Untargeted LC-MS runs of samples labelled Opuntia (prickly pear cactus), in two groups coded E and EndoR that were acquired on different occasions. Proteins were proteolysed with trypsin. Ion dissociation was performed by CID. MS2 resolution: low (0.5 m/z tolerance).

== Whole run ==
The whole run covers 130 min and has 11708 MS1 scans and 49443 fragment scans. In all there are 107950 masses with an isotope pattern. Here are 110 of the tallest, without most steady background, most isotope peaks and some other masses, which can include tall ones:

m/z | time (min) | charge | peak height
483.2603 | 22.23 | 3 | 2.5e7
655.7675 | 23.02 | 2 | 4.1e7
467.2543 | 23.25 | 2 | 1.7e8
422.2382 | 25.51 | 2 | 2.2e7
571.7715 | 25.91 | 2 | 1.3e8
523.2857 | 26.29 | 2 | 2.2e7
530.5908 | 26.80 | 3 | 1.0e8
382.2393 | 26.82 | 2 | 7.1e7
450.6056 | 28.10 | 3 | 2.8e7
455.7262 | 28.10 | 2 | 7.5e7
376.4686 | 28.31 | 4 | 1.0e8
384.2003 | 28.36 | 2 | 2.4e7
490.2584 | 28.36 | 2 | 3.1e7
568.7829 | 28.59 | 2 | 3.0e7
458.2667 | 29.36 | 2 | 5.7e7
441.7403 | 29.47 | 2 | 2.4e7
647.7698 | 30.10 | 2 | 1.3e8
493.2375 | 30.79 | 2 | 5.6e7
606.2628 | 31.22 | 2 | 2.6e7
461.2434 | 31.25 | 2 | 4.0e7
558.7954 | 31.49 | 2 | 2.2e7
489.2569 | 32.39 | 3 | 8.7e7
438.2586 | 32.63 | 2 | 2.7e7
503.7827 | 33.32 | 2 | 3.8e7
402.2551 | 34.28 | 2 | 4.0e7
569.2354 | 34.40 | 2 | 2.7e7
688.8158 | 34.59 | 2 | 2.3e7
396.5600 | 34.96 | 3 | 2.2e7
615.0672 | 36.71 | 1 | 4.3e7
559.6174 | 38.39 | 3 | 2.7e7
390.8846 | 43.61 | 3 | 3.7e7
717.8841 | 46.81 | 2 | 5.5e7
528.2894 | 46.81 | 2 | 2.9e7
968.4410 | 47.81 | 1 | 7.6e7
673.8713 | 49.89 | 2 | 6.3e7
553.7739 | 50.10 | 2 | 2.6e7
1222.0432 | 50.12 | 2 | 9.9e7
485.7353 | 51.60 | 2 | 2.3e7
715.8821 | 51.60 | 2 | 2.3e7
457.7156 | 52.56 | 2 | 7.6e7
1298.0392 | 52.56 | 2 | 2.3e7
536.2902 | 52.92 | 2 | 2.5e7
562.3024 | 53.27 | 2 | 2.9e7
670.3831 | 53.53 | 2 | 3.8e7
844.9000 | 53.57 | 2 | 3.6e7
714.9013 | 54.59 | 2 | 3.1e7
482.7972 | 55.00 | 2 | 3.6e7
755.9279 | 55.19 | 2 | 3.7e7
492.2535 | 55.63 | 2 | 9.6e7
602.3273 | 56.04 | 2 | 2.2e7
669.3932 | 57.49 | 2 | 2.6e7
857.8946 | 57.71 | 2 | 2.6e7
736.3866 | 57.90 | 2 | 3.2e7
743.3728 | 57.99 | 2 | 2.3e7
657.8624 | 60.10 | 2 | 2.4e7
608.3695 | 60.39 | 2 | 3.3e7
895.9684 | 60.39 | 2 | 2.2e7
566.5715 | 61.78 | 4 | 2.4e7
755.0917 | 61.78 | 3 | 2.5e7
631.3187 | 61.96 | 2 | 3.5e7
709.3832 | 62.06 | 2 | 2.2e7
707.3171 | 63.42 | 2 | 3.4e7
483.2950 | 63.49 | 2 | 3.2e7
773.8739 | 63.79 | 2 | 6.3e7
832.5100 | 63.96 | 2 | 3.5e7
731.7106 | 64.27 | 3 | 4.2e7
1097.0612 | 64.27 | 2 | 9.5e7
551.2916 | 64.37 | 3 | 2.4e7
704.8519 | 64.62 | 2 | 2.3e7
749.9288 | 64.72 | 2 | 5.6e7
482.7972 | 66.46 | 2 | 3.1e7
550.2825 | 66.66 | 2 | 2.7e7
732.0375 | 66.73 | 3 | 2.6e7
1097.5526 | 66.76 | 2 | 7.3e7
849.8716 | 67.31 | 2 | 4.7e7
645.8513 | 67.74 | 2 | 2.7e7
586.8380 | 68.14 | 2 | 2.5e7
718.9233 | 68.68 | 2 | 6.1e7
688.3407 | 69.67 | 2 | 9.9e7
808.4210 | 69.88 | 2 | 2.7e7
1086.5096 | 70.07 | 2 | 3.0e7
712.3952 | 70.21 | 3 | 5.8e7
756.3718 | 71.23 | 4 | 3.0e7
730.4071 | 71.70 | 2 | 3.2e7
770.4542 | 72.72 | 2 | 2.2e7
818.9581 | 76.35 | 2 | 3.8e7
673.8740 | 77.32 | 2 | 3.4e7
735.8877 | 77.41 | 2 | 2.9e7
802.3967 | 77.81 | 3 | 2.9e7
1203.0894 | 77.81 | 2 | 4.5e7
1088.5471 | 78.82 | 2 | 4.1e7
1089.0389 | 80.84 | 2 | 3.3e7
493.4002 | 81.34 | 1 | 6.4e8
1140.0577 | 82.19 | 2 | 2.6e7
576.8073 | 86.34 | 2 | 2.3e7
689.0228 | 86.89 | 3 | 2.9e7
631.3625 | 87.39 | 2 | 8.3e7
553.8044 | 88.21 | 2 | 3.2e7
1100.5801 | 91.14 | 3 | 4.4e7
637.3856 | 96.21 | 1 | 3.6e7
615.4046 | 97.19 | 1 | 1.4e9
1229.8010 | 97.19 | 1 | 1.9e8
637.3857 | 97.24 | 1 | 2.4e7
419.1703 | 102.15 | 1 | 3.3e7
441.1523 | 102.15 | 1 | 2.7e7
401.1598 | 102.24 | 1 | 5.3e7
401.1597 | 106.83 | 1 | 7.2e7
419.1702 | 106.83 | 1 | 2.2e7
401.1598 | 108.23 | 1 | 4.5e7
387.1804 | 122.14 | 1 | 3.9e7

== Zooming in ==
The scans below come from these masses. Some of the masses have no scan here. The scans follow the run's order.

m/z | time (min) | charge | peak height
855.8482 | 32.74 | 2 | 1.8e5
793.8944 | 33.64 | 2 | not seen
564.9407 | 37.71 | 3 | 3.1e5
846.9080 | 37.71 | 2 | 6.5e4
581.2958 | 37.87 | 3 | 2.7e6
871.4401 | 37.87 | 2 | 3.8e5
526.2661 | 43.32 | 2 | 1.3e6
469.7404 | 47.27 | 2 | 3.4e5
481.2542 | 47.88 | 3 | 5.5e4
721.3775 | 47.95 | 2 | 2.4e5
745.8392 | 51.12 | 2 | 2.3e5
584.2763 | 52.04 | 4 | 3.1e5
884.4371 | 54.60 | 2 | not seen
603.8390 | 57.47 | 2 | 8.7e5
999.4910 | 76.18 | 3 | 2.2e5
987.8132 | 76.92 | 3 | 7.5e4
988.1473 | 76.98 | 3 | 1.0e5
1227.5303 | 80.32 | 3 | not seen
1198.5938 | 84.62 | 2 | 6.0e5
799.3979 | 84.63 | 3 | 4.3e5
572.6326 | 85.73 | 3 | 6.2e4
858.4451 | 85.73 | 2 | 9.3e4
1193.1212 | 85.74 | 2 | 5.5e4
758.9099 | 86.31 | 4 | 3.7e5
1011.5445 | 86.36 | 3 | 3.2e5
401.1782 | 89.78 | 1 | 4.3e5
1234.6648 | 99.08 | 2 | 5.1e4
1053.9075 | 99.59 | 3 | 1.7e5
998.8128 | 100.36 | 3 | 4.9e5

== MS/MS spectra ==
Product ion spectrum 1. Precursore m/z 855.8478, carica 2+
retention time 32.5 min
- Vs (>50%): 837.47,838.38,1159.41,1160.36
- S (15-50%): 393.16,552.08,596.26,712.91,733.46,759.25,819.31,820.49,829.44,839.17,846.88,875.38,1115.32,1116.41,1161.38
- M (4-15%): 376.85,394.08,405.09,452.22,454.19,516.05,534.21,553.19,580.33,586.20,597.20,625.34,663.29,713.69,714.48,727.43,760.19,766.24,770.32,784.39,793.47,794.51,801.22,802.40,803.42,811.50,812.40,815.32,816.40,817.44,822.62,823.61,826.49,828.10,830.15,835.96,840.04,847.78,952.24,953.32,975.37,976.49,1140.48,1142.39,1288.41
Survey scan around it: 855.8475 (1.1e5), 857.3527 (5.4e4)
Proposed peptides:
1. SGYDEPSSEYGSGYGR: almost certain
Interpreted peaks: 405.09 = b4-H2O, 452.22 = y4, 534.21 = b5-H2O, 552.08 = b5, 553.19 = b5+i, 580.33 = y11^2, 596.26 = y6, 597.20 = y6+i, 759.25 = y7, 760.19 = y7+i, 812.40 = y15^2, 846.88 = prec-H2O^2, 952.24 = b9, 975.37 = y9, 1115.32 = b10, 1116.41 = b10+i, 1142.39 = y11-NH3, 1159.41 = y11, 1160.36 = y11+i, 1288.41 = y12

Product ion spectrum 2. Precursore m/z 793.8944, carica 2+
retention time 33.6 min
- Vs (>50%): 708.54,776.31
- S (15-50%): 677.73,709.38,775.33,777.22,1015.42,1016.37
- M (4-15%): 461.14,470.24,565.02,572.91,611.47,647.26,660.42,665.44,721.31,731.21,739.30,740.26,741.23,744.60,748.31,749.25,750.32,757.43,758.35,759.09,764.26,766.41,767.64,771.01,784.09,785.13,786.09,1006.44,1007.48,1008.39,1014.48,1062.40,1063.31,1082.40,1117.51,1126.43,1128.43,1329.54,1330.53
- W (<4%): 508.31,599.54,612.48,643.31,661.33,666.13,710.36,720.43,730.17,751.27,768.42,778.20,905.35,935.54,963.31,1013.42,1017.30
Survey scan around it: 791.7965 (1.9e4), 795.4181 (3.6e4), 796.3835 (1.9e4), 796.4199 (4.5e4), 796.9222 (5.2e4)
Proposed peptides:
1. KEPDQLQTADGWAK: highly likely
Interpreted peaks: 461.14 = y4, 470.24 = b4, 647.26 = y6, 665.44 = y12^2, 748.31 = y7, 785.13 = prec-H2O^2, 1117.51 = y10, 1126.43 = b10, 1329.54 = y12

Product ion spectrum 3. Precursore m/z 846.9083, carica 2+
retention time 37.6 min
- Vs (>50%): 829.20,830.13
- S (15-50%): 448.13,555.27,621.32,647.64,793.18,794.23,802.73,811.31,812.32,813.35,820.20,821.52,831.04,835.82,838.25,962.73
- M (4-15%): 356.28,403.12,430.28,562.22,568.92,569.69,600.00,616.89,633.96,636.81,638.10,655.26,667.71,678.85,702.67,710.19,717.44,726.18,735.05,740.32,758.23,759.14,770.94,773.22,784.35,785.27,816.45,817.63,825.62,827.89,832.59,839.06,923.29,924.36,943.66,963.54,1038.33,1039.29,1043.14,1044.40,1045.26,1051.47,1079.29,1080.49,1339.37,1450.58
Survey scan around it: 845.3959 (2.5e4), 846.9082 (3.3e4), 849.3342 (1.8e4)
Proposed peptides:
1. NQLAEVDEFEDKQK: highly likely
Interpreted peaks: 356.28 = b3, 403.12 = y3, 633.96 = y10^2, 655.26 = b6, 726.18 = y12^2, 794.23 = y6, 923.29 = y7, 1038.33 = y8, 1039.29 = y8+i, 1450.58 = y12

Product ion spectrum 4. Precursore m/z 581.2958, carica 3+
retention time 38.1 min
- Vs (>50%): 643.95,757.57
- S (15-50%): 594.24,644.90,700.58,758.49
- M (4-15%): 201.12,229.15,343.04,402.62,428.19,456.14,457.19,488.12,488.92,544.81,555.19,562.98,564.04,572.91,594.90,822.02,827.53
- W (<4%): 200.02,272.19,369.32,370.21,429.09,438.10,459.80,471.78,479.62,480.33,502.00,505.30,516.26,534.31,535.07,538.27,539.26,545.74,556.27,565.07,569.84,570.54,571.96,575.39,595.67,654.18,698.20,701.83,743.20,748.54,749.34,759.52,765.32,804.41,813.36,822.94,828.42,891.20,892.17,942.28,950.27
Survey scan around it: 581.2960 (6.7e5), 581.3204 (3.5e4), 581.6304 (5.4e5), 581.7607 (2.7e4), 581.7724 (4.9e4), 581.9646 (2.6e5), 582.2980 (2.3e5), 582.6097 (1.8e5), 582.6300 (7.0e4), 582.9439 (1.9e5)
Proposed peptides:
1. VENIVVIGHSC[Carbamidomethyl]C[Carbamidomethyl]GGIK: almost certain
Interpreted peaks: 201.12 = a2, 229.15 = b2, 343.04 = b3, 428.19 = a4, 456.14 = b4, 457.19 = b4+i, 459.80 = y8^2, 488.12 = y9^2, 534.31 = y5, 544.81 = y10^2, 555.19 = b5, 556.27 = b5+i, 594.24 = y11^2, 643.95 = y12^2, 654.18 = b6, 700.58 = y13^2, 757.57 = y14^2, 822.02 = y15^2

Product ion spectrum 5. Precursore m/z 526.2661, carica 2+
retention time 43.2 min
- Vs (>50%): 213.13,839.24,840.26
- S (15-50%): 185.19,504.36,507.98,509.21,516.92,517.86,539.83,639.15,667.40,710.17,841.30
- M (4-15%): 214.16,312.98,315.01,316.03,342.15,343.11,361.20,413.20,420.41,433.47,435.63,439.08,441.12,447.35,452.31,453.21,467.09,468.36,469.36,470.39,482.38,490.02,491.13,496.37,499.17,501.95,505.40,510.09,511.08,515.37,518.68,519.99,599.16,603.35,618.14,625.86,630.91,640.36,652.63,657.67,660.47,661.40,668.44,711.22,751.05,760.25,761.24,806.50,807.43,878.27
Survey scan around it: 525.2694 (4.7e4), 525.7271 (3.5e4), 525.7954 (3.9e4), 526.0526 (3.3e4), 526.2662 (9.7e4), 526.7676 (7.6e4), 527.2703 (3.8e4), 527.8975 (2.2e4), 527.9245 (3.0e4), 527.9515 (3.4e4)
Proposed peptides:
1. IVEADAFMR: almost certain
Interpreted peaks: 185.19 = a2, 213.13 = b2, 342.15 = b3, 413.20 = b4, 420.41 = y7^2, 453.21 = y3, 516.92 = prec-H2O^2, 599.16 = b6, 639.15 = y5, 710.17 = y6, 711.22 = y6+i, 839.24 = y7, 840.26 = y7+i

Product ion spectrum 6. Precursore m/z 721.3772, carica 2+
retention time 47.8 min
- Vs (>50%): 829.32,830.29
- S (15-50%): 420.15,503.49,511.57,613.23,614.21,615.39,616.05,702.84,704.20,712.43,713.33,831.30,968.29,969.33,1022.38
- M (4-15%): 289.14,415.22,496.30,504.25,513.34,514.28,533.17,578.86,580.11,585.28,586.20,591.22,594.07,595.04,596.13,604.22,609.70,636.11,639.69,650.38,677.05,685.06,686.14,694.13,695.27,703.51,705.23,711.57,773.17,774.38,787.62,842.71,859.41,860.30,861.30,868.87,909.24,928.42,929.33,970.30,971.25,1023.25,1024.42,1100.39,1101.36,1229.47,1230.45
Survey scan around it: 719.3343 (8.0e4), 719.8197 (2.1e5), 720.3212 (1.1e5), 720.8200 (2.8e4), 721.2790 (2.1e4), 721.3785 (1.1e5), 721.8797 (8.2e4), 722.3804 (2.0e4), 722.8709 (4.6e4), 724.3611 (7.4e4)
Proposed peptides:
1. IVEGDVPQALMNR: almost certain
Interpreted peaks: 289.14 = y2, 415.22 = y7^2, 420.15 = y3, 496.30 = b5-H2O, 514.28 = b5, 533.17 = y4, 585.28 = a6, 604.22 = y5, 613.23 = b6, 614.21 = b6+i, 615.39 = y11^2, 712.43 = prec-H2O^2, 829.32 = y7, 909.24 = b9, 928.42 = y8, 929.33 = y8+i, 1022.38 = b10, 1023.25 = b10+i, 1100.39 = y10, 1229.47 = y11

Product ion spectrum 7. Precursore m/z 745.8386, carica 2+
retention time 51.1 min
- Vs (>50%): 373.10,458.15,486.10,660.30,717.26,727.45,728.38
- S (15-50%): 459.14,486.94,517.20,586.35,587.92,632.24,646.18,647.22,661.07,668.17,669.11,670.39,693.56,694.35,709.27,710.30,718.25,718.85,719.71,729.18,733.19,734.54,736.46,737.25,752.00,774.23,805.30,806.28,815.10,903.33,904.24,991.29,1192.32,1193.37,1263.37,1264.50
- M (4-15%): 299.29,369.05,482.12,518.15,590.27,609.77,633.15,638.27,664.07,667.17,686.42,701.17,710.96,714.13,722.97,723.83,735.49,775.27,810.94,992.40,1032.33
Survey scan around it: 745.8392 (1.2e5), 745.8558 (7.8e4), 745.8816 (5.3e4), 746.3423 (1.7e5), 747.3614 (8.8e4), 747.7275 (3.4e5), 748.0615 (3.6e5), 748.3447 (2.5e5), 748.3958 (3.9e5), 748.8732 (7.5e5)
Proposed peptides:
1. NLAC[Carbamidomethyl]EWAEDNIR: almost certain
Interpreted peaks: 459.14 = b4, 517.20 = y4, 518.15 = y4+i, 632.24 = y10^2, 646.18 = y5, 717.26 = y6, 718.25 = y6+i, 736.46 = prec-H2O^2, 774.23 = b6, 903.33 = y7, 904.24 = y7+i, 1032.33 = y8, 1192.32 = y9, 1263.37 = y10, 1264.50 = y10+i

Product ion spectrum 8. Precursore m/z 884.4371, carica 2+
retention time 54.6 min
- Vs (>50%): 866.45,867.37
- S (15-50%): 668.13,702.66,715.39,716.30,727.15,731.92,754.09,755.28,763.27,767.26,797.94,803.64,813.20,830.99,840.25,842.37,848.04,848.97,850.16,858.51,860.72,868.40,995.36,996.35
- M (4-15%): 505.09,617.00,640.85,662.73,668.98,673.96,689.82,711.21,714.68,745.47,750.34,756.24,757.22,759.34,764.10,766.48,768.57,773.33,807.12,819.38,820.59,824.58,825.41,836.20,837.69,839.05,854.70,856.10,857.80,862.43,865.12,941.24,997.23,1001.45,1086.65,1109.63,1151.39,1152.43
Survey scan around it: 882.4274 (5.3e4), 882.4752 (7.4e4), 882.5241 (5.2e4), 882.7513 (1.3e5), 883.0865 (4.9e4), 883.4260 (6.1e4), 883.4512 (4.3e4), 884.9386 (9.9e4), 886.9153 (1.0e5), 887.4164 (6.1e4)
Proposed peptides:
1. EITSGEGVEVVYDSVGK: almost certain
Interpreted peaks: 505.09 = y5, 617.00 = b6, 668.13 = y6, 668.98 = y6+i, 755.28 = b8-H2O, 756.24 = b8-H2O+i, 767.26 = y7, 773.33 = b8, 866.45 = y8, 867.37 = y8+i, 995.36 = y9, 1001.45 = b10, 1151.39 = y11

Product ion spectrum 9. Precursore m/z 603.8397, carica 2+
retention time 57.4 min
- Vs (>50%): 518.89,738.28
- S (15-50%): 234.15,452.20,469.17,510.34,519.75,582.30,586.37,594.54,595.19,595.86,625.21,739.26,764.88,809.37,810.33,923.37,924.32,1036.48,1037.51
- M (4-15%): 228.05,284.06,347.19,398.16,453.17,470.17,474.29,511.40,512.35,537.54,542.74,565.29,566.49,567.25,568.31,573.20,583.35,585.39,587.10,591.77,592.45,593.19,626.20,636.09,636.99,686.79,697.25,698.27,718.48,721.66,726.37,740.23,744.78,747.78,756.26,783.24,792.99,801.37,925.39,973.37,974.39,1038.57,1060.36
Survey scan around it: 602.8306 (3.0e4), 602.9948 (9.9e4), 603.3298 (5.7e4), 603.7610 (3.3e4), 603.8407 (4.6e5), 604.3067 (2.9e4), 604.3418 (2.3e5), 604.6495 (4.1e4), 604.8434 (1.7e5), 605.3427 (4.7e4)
Proposed peptides:
1. AVLNAIDYLSK: almost certain
Interpreted peaks: 234.15 = y2, 284.06 = b3, 347.19 = y3, 398.16 = b4, 452.20 = b5-NH3, 453.17 = b5-NH3+i, 469.17 = b5, 470.17 = b5+i, 518.89 = y9^2, 565.29 = b6-NH3, 582.30 = b6, 595.19 = prec-H2O^2, 625.21 = y5, 626.20 = y5+i, 697.25 = b7, 738.28 = y6, 739.26 = y6+i, 809.37 = y7, 810.33 = y7+i, 923.37 = y8, 924.32 = y8+i, 973.37 = b9, 974.39 = b9+i, 1036.48 = y9, 1037.51 = y9+i, 1060.36 = b10

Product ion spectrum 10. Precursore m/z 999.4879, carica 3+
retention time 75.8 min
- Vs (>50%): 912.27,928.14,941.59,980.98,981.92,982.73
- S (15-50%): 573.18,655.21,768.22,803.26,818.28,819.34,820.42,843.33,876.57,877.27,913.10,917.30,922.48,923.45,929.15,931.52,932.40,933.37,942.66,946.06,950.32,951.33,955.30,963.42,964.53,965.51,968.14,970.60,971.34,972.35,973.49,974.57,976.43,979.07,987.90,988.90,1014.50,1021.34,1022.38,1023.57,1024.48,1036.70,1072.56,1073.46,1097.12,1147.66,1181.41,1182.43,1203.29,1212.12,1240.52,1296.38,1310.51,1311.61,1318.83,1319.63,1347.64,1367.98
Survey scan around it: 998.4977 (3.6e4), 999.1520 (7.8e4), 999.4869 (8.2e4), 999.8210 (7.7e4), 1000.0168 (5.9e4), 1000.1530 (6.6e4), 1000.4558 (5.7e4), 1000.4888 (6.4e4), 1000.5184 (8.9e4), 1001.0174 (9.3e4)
Proposed peptides:
1. STTATAAVTSTGLPLSFTDQPTSTAGGGGGER: about even
Interpreted peaks: 912.27 = b19^2, 976.43 = b20^2, 1097.12 = y23^2, 1147.66 = y24^2, 1318.83 = y28^2 or b29^2

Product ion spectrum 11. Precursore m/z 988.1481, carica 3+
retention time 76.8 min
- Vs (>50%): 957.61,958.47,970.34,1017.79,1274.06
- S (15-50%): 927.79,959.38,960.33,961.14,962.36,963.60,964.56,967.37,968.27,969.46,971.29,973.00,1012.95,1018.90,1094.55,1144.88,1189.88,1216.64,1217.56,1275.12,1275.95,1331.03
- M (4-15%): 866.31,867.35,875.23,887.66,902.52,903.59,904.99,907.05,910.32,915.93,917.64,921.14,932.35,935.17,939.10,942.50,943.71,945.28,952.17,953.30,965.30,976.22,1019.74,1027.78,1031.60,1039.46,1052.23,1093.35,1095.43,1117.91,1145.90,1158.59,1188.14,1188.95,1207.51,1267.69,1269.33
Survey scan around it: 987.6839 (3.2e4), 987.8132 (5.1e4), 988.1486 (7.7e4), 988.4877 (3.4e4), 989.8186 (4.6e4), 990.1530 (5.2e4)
Proposed peptides:
1. LGMIDGSTYGYVMELDGVNLVKDENTK selected as M+1: more likely than not
Interpreted peaks: 1158.59 = b11, 1188.14 = y21^2, 1216.64 = y11, 1217.56 = y11+i, 1274.06 = y23^2

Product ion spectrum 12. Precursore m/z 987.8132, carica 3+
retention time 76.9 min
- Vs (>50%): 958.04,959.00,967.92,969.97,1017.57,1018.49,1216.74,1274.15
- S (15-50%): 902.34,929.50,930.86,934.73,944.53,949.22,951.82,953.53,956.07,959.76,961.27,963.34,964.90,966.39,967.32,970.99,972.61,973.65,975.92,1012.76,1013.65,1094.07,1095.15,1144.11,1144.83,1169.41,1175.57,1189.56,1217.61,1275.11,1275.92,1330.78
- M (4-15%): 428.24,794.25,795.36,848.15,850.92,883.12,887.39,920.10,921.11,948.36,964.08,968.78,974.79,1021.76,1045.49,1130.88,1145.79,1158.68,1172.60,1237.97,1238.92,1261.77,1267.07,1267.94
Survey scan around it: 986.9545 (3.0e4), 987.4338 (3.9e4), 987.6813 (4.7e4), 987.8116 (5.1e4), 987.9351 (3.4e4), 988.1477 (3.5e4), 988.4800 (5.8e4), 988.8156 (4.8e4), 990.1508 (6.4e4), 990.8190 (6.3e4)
Proposed peptides:
1. LGMIDGSTYGYVMELDGVNLVKDENTK: highly likely
Interpreted peaks: 902.34 = y16^2 or b17^2, 929.50 = y8-NH3, 951.82 = b18^2, 1012.76 = y18^2, 1094.07 = y19^2, 1144.83 = y20^2, 1158.68 = b11, 1216.74 = y11 or y22^2, 1274.15 = y23^2, 1330.78 = y24^2

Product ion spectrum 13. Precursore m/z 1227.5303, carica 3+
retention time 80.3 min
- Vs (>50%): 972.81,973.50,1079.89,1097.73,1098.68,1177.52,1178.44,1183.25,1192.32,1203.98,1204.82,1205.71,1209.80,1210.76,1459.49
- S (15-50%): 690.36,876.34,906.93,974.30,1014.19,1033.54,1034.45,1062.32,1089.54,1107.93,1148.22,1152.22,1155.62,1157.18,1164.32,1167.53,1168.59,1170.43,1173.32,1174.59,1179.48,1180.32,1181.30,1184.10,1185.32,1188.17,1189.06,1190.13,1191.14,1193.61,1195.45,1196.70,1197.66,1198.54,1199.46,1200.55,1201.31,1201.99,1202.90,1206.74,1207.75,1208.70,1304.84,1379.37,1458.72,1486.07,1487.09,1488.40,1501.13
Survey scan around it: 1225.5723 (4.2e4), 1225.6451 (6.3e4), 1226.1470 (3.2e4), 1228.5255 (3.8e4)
Proposed peptides:
1. MESLC[Carbamidomethyl]DSDGSMLC[Carbamidomethyl]PAGGVGVYNPGYWGMNIEQGK selected as M+1: about even
Interpreted peaks: 690.36 = y12^2, 876.34 = y8, 1062.32 = y9, 1097.73 = y21^2, 1177.52 = y22^2, 1195.45 = b11-H2O

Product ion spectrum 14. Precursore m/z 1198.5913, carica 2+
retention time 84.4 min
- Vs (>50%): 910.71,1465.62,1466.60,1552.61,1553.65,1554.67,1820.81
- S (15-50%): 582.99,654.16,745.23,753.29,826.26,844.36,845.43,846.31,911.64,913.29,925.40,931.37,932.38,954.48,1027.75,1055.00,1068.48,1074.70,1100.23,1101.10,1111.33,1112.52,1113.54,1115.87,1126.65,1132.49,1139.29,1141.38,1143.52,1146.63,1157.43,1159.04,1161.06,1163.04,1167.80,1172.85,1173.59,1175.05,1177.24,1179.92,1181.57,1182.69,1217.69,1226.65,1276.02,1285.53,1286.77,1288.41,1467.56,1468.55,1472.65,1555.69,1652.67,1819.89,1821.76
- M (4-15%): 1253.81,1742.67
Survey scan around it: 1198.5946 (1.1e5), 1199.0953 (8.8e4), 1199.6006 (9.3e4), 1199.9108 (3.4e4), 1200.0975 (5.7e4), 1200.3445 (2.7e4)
Proposed peptides:
1. GVADFSPAVSPSGIWTAVASYGEK: almost certain
Interpreted peaks: 582.99 = y5, 654.16 = y6, 745.23 = b8, 753.29 = y7, 826.26 = b9-H2O, 844.36 = b9, 845.43 = b9+i, 910.71 = y18^2, 913.29 = b10-H2O, 925.40 = y9, 931.37 = b10, 932.38 = b10+i, 1111.33 = y10, 1285.53 = b14, 1465.62 = y14, 1466.60 = y14+i, 1552.61 = y15, 1553.65 = y15+i, 1742.67 = b18, 1819.89 = y18

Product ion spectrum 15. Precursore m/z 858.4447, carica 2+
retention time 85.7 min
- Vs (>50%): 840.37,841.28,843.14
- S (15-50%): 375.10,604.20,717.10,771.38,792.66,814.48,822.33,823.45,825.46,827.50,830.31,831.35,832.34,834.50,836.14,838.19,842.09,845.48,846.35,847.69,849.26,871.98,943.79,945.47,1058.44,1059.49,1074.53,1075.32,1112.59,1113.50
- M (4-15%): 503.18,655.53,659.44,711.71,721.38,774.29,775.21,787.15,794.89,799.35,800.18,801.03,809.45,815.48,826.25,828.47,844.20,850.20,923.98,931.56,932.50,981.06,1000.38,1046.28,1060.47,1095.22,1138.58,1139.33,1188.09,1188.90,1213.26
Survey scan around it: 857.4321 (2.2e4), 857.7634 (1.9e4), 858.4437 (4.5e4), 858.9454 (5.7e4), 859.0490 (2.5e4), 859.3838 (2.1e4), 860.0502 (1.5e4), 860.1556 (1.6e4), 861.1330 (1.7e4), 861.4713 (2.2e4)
Proposed peptides:
1. DQVESVIDLITQEAR: almost certain
Interpreted peaks: 375.10 = y3, 503.18 = y4, 604.20 = y5, 717.10 = y6, 771.38 = b7, 830.31 = y7, 849.26 = prec-H2O^2, 945.47 = y8, 1058.44 = y9, 1112.59 = b10, 1113.50 = b10+i

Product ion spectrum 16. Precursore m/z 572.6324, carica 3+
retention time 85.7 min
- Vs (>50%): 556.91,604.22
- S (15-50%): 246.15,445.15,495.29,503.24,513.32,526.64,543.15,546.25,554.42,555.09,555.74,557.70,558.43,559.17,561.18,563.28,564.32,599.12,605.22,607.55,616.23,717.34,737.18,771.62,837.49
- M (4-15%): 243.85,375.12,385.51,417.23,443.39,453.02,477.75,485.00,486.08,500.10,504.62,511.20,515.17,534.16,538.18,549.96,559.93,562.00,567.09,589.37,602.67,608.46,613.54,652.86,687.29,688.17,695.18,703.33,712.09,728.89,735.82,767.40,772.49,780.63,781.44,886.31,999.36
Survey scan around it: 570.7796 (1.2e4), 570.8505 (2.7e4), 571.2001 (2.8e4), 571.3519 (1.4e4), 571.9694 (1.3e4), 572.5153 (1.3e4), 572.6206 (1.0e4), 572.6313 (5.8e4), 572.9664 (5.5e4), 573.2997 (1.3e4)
The same neutral mass as scan 15, at another charge and at about the same time. The peaks in common include that scan's y3, y4, y5 and y6.
Proposed peptides:
1. DQVESVIDLITQEAR: almost certain
Interpreted peaks: 246.15 = y2, 375.12 = y3, 503.24 = y4, 556.91 = b10^2, 559.17 = b5, 604.22 = y5, 605.22 = y5+i, 607.55 = b11^2, 687.29 = y12^2, 717.34 = y6, 735.82 = b13^2, 737.18 = y13^2, 771.62 = b14^2, 886.31 = b8

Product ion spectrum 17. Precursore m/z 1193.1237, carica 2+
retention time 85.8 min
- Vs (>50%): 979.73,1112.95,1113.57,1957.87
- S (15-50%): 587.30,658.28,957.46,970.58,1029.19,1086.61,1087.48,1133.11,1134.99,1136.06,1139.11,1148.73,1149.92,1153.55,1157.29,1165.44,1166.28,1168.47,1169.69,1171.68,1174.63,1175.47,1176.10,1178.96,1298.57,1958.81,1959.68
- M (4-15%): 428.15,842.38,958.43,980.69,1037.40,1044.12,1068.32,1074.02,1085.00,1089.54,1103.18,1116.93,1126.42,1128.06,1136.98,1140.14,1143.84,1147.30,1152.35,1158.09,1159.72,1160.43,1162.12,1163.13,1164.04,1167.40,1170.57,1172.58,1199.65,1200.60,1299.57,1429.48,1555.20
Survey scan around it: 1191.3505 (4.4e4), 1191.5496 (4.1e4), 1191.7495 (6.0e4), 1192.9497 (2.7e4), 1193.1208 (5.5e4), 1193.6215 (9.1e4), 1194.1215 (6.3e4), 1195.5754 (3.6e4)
Proposed peptides:
1. TLNVPSSEC[Carbamidomethyl]VVIEDALAGLQAAK: highly likely
Interpreted peaks: 428.15 = b4, 587.30 = y6, 658.28 = y7, 842.38 = y9, 957.46 = y10, 958.43 = y10+i, 979.73 = y19^2, 1029.19 = y20^2, 1086.61 = y11, 1087.48 = b10, 1168.47 = b11-H2O, 1199.65 = y12, 1200.60 = y12+i, 1298.57 = y13, 1957.87 = y19, 1958.81 = y19+i

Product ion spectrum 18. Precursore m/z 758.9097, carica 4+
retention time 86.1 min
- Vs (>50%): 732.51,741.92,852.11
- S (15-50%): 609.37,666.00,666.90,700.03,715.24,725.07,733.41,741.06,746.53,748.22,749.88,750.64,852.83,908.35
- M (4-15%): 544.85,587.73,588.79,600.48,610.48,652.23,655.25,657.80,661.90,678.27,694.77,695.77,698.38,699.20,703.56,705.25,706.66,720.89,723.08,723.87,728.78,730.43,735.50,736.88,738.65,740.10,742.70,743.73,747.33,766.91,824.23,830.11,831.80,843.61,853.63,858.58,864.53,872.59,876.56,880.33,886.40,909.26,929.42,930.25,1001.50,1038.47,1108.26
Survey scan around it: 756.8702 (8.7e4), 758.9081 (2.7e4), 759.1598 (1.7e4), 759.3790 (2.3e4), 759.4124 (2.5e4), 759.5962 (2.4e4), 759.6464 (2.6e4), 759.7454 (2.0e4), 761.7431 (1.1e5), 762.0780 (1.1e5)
Proposed peptides:
1. YKELQDIITILGLDELSEEDRLTVAR: highly likely
Interpreted peaks: 666.00 = b11^2, 741.92 = b13-H2O^2, 766.91 = y13^2, 852.11 = y15^2

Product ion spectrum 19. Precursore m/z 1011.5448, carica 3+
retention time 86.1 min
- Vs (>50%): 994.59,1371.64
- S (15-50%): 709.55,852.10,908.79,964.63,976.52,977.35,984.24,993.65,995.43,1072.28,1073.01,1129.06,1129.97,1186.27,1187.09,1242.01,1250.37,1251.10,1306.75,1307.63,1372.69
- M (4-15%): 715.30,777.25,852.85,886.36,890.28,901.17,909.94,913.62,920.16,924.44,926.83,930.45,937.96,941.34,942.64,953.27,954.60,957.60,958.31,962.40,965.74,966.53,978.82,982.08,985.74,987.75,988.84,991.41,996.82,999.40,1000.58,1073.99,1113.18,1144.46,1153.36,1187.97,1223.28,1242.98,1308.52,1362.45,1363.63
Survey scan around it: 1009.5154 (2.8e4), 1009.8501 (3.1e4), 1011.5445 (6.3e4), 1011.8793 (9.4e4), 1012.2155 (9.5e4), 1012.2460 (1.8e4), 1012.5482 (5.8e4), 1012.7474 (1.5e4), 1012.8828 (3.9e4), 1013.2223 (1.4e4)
Proposed peptides:
1. YKELQDIITILGLDELSEEDRLTVAR: highly likely
Interpreted peaks: 715.30 = y6 or y19^3, 777.25 = b6, 852.10 = y15^2, 908.79 = y16^2 or y24-H2O^3, 1072.28 = y19^2, 1129.06 = y20^2, 1186.27 = y21^2, 1250.37 = y22^2, 1306.75 = y23^2, 1371.64 = y24^2

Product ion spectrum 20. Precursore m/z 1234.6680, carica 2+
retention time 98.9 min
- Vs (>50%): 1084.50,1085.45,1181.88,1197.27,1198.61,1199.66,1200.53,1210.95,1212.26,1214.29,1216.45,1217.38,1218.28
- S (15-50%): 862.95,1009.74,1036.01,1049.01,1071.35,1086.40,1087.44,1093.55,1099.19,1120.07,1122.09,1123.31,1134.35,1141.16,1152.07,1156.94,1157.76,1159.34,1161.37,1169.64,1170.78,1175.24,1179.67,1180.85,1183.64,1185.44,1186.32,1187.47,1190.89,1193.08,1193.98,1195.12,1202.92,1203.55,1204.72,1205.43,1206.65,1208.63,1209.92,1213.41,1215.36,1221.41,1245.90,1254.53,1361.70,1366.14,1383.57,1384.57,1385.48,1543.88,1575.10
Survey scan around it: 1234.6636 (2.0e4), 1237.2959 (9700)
Proposed peptides: unidentified

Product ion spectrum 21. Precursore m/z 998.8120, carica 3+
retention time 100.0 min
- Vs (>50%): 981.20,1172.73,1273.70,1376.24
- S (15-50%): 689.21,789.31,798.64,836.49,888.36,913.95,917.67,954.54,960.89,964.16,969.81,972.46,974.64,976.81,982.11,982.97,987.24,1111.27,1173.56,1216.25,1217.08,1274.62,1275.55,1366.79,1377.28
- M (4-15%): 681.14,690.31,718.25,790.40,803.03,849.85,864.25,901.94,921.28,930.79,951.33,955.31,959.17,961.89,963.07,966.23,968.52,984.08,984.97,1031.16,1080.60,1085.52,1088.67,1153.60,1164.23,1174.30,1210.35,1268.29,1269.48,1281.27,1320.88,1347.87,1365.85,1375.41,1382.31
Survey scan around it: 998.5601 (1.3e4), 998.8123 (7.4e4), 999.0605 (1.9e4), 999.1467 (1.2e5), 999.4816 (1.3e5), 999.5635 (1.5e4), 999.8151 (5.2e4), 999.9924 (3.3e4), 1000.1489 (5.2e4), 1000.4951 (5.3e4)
Proposed peptides:
1. LMGFDSPIFNALAHVLDSDDFPSSGVDK: highly likely
Interpreted peaks: 689.21 = y7, 690.31 = y7+i, 836.49 = y8, 864.25 = b16^2, 917.67 = y26^3, 951.33 = y9, 1153.60 = y11 or b21^2, 1172.73 = y22^2, 1216.25 = y23^2, 1273.70 = y24^2

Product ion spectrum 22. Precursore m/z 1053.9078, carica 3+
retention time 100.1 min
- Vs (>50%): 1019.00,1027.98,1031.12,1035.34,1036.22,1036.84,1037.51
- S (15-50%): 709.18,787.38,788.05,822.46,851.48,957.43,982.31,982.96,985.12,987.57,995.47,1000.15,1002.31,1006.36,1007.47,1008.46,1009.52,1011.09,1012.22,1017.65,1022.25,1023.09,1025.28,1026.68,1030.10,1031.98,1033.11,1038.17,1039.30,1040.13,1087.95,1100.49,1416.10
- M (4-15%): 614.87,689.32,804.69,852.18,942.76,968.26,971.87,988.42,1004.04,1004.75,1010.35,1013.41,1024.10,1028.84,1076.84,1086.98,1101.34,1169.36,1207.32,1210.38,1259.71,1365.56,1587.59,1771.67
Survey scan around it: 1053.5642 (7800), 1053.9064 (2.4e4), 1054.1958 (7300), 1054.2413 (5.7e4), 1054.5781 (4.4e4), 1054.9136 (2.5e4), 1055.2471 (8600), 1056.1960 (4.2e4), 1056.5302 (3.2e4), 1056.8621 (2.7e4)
Proposed peptides:
1. ALNYQVANIIASSIQPLQNLSVLNYVEGK: highly likely
Interpreted peaks: 689.32 = b6, 709.18 = y6, 787.38 = y14^2, 822.46 = y7, 851.48 = y15^2, 987.57 = b9, 988.42 = b9+i, 995.47 = y18^2, 1008.46 = y9, 1009.52 = y9+i, 1011.09 = b19-H2O^2, 1076.84 = b20^2, 1086.98 = y20^2, 1100.49 = b10, 1101.34 = b10+i

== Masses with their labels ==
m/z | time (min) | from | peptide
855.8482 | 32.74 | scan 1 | SGYDEPSSEYGSGYGR
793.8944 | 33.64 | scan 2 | KEPDQLQTADGWAK
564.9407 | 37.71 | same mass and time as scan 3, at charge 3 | NQLAEVDEFEDKQK
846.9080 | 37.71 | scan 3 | NQLAEVDEFEDKQK
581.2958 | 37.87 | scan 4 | VENIVVIGHSC[Carbamidomethyl]C[Carbamidomethyl]GGIK
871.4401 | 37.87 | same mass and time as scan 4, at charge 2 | VENIVVIGHSC[Carbamidomethyl]C[Carbamidomethyl]GGIK
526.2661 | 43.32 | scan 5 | IVEADAFMR
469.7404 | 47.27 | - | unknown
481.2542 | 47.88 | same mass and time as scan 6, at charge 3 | IVEGDVPQALMNR
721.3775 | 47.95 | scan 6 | IVEGDVPQALMNR
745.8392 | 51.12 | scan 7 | NLAC[Carbamidomethyl]EWAEDNIR
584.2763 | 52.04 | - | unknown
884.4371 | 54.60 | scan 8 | EITSGEGVEVVYDSVGK
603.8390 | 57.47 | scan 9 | AVLNAIDYLSK
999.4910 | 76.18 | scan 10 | STTATAAVTSTGLPLSFTDQPTSTAGGGGGER (only a guess)
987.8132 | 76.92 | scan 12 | LGMIDGSTYGYVMELDGVNLVKDENTK
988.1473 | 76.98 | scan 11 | LGMIDGSTYGYVMELDGVNLVKDENTK selected as M+1 (uncertain)
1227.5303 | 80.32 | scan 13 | MESLC[Carbamidomethyl]DSDGSMLC[Carbamidomethyl]PAGGVGVYNPGYWGMNIEQGK selected as M+1 (uncertain)
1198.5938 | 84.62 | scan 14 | GVADFSPAVSPSGIWTAVASYGEK
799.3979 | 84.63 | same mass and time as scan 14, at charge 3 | GVADFSPAVSPSGIWTAVASYGEK
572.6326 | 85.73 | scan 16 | DQVESVIDLITQEAR
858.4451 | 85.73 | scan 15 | DQVESVIDLITQEAR
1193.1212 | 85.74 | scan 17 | TLNVPSSEC[Carbamidomethyl]VVIEDALAGLQAAK
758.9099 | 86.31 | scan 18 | YKELQDIITILGLDELSEEDRLTVAR
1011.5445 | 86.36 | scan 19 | YKELQDIITILGLDELSEEDRLTVAR
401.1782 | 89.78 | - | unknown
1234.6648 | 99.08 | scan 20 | unknown
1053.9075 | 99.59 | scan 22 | ALNYQVANIIASSIQPLQNLSVLNYVEGK
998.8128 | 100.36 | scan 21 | LMGFDSPIFNALAHVLDSDDFPSSGVDK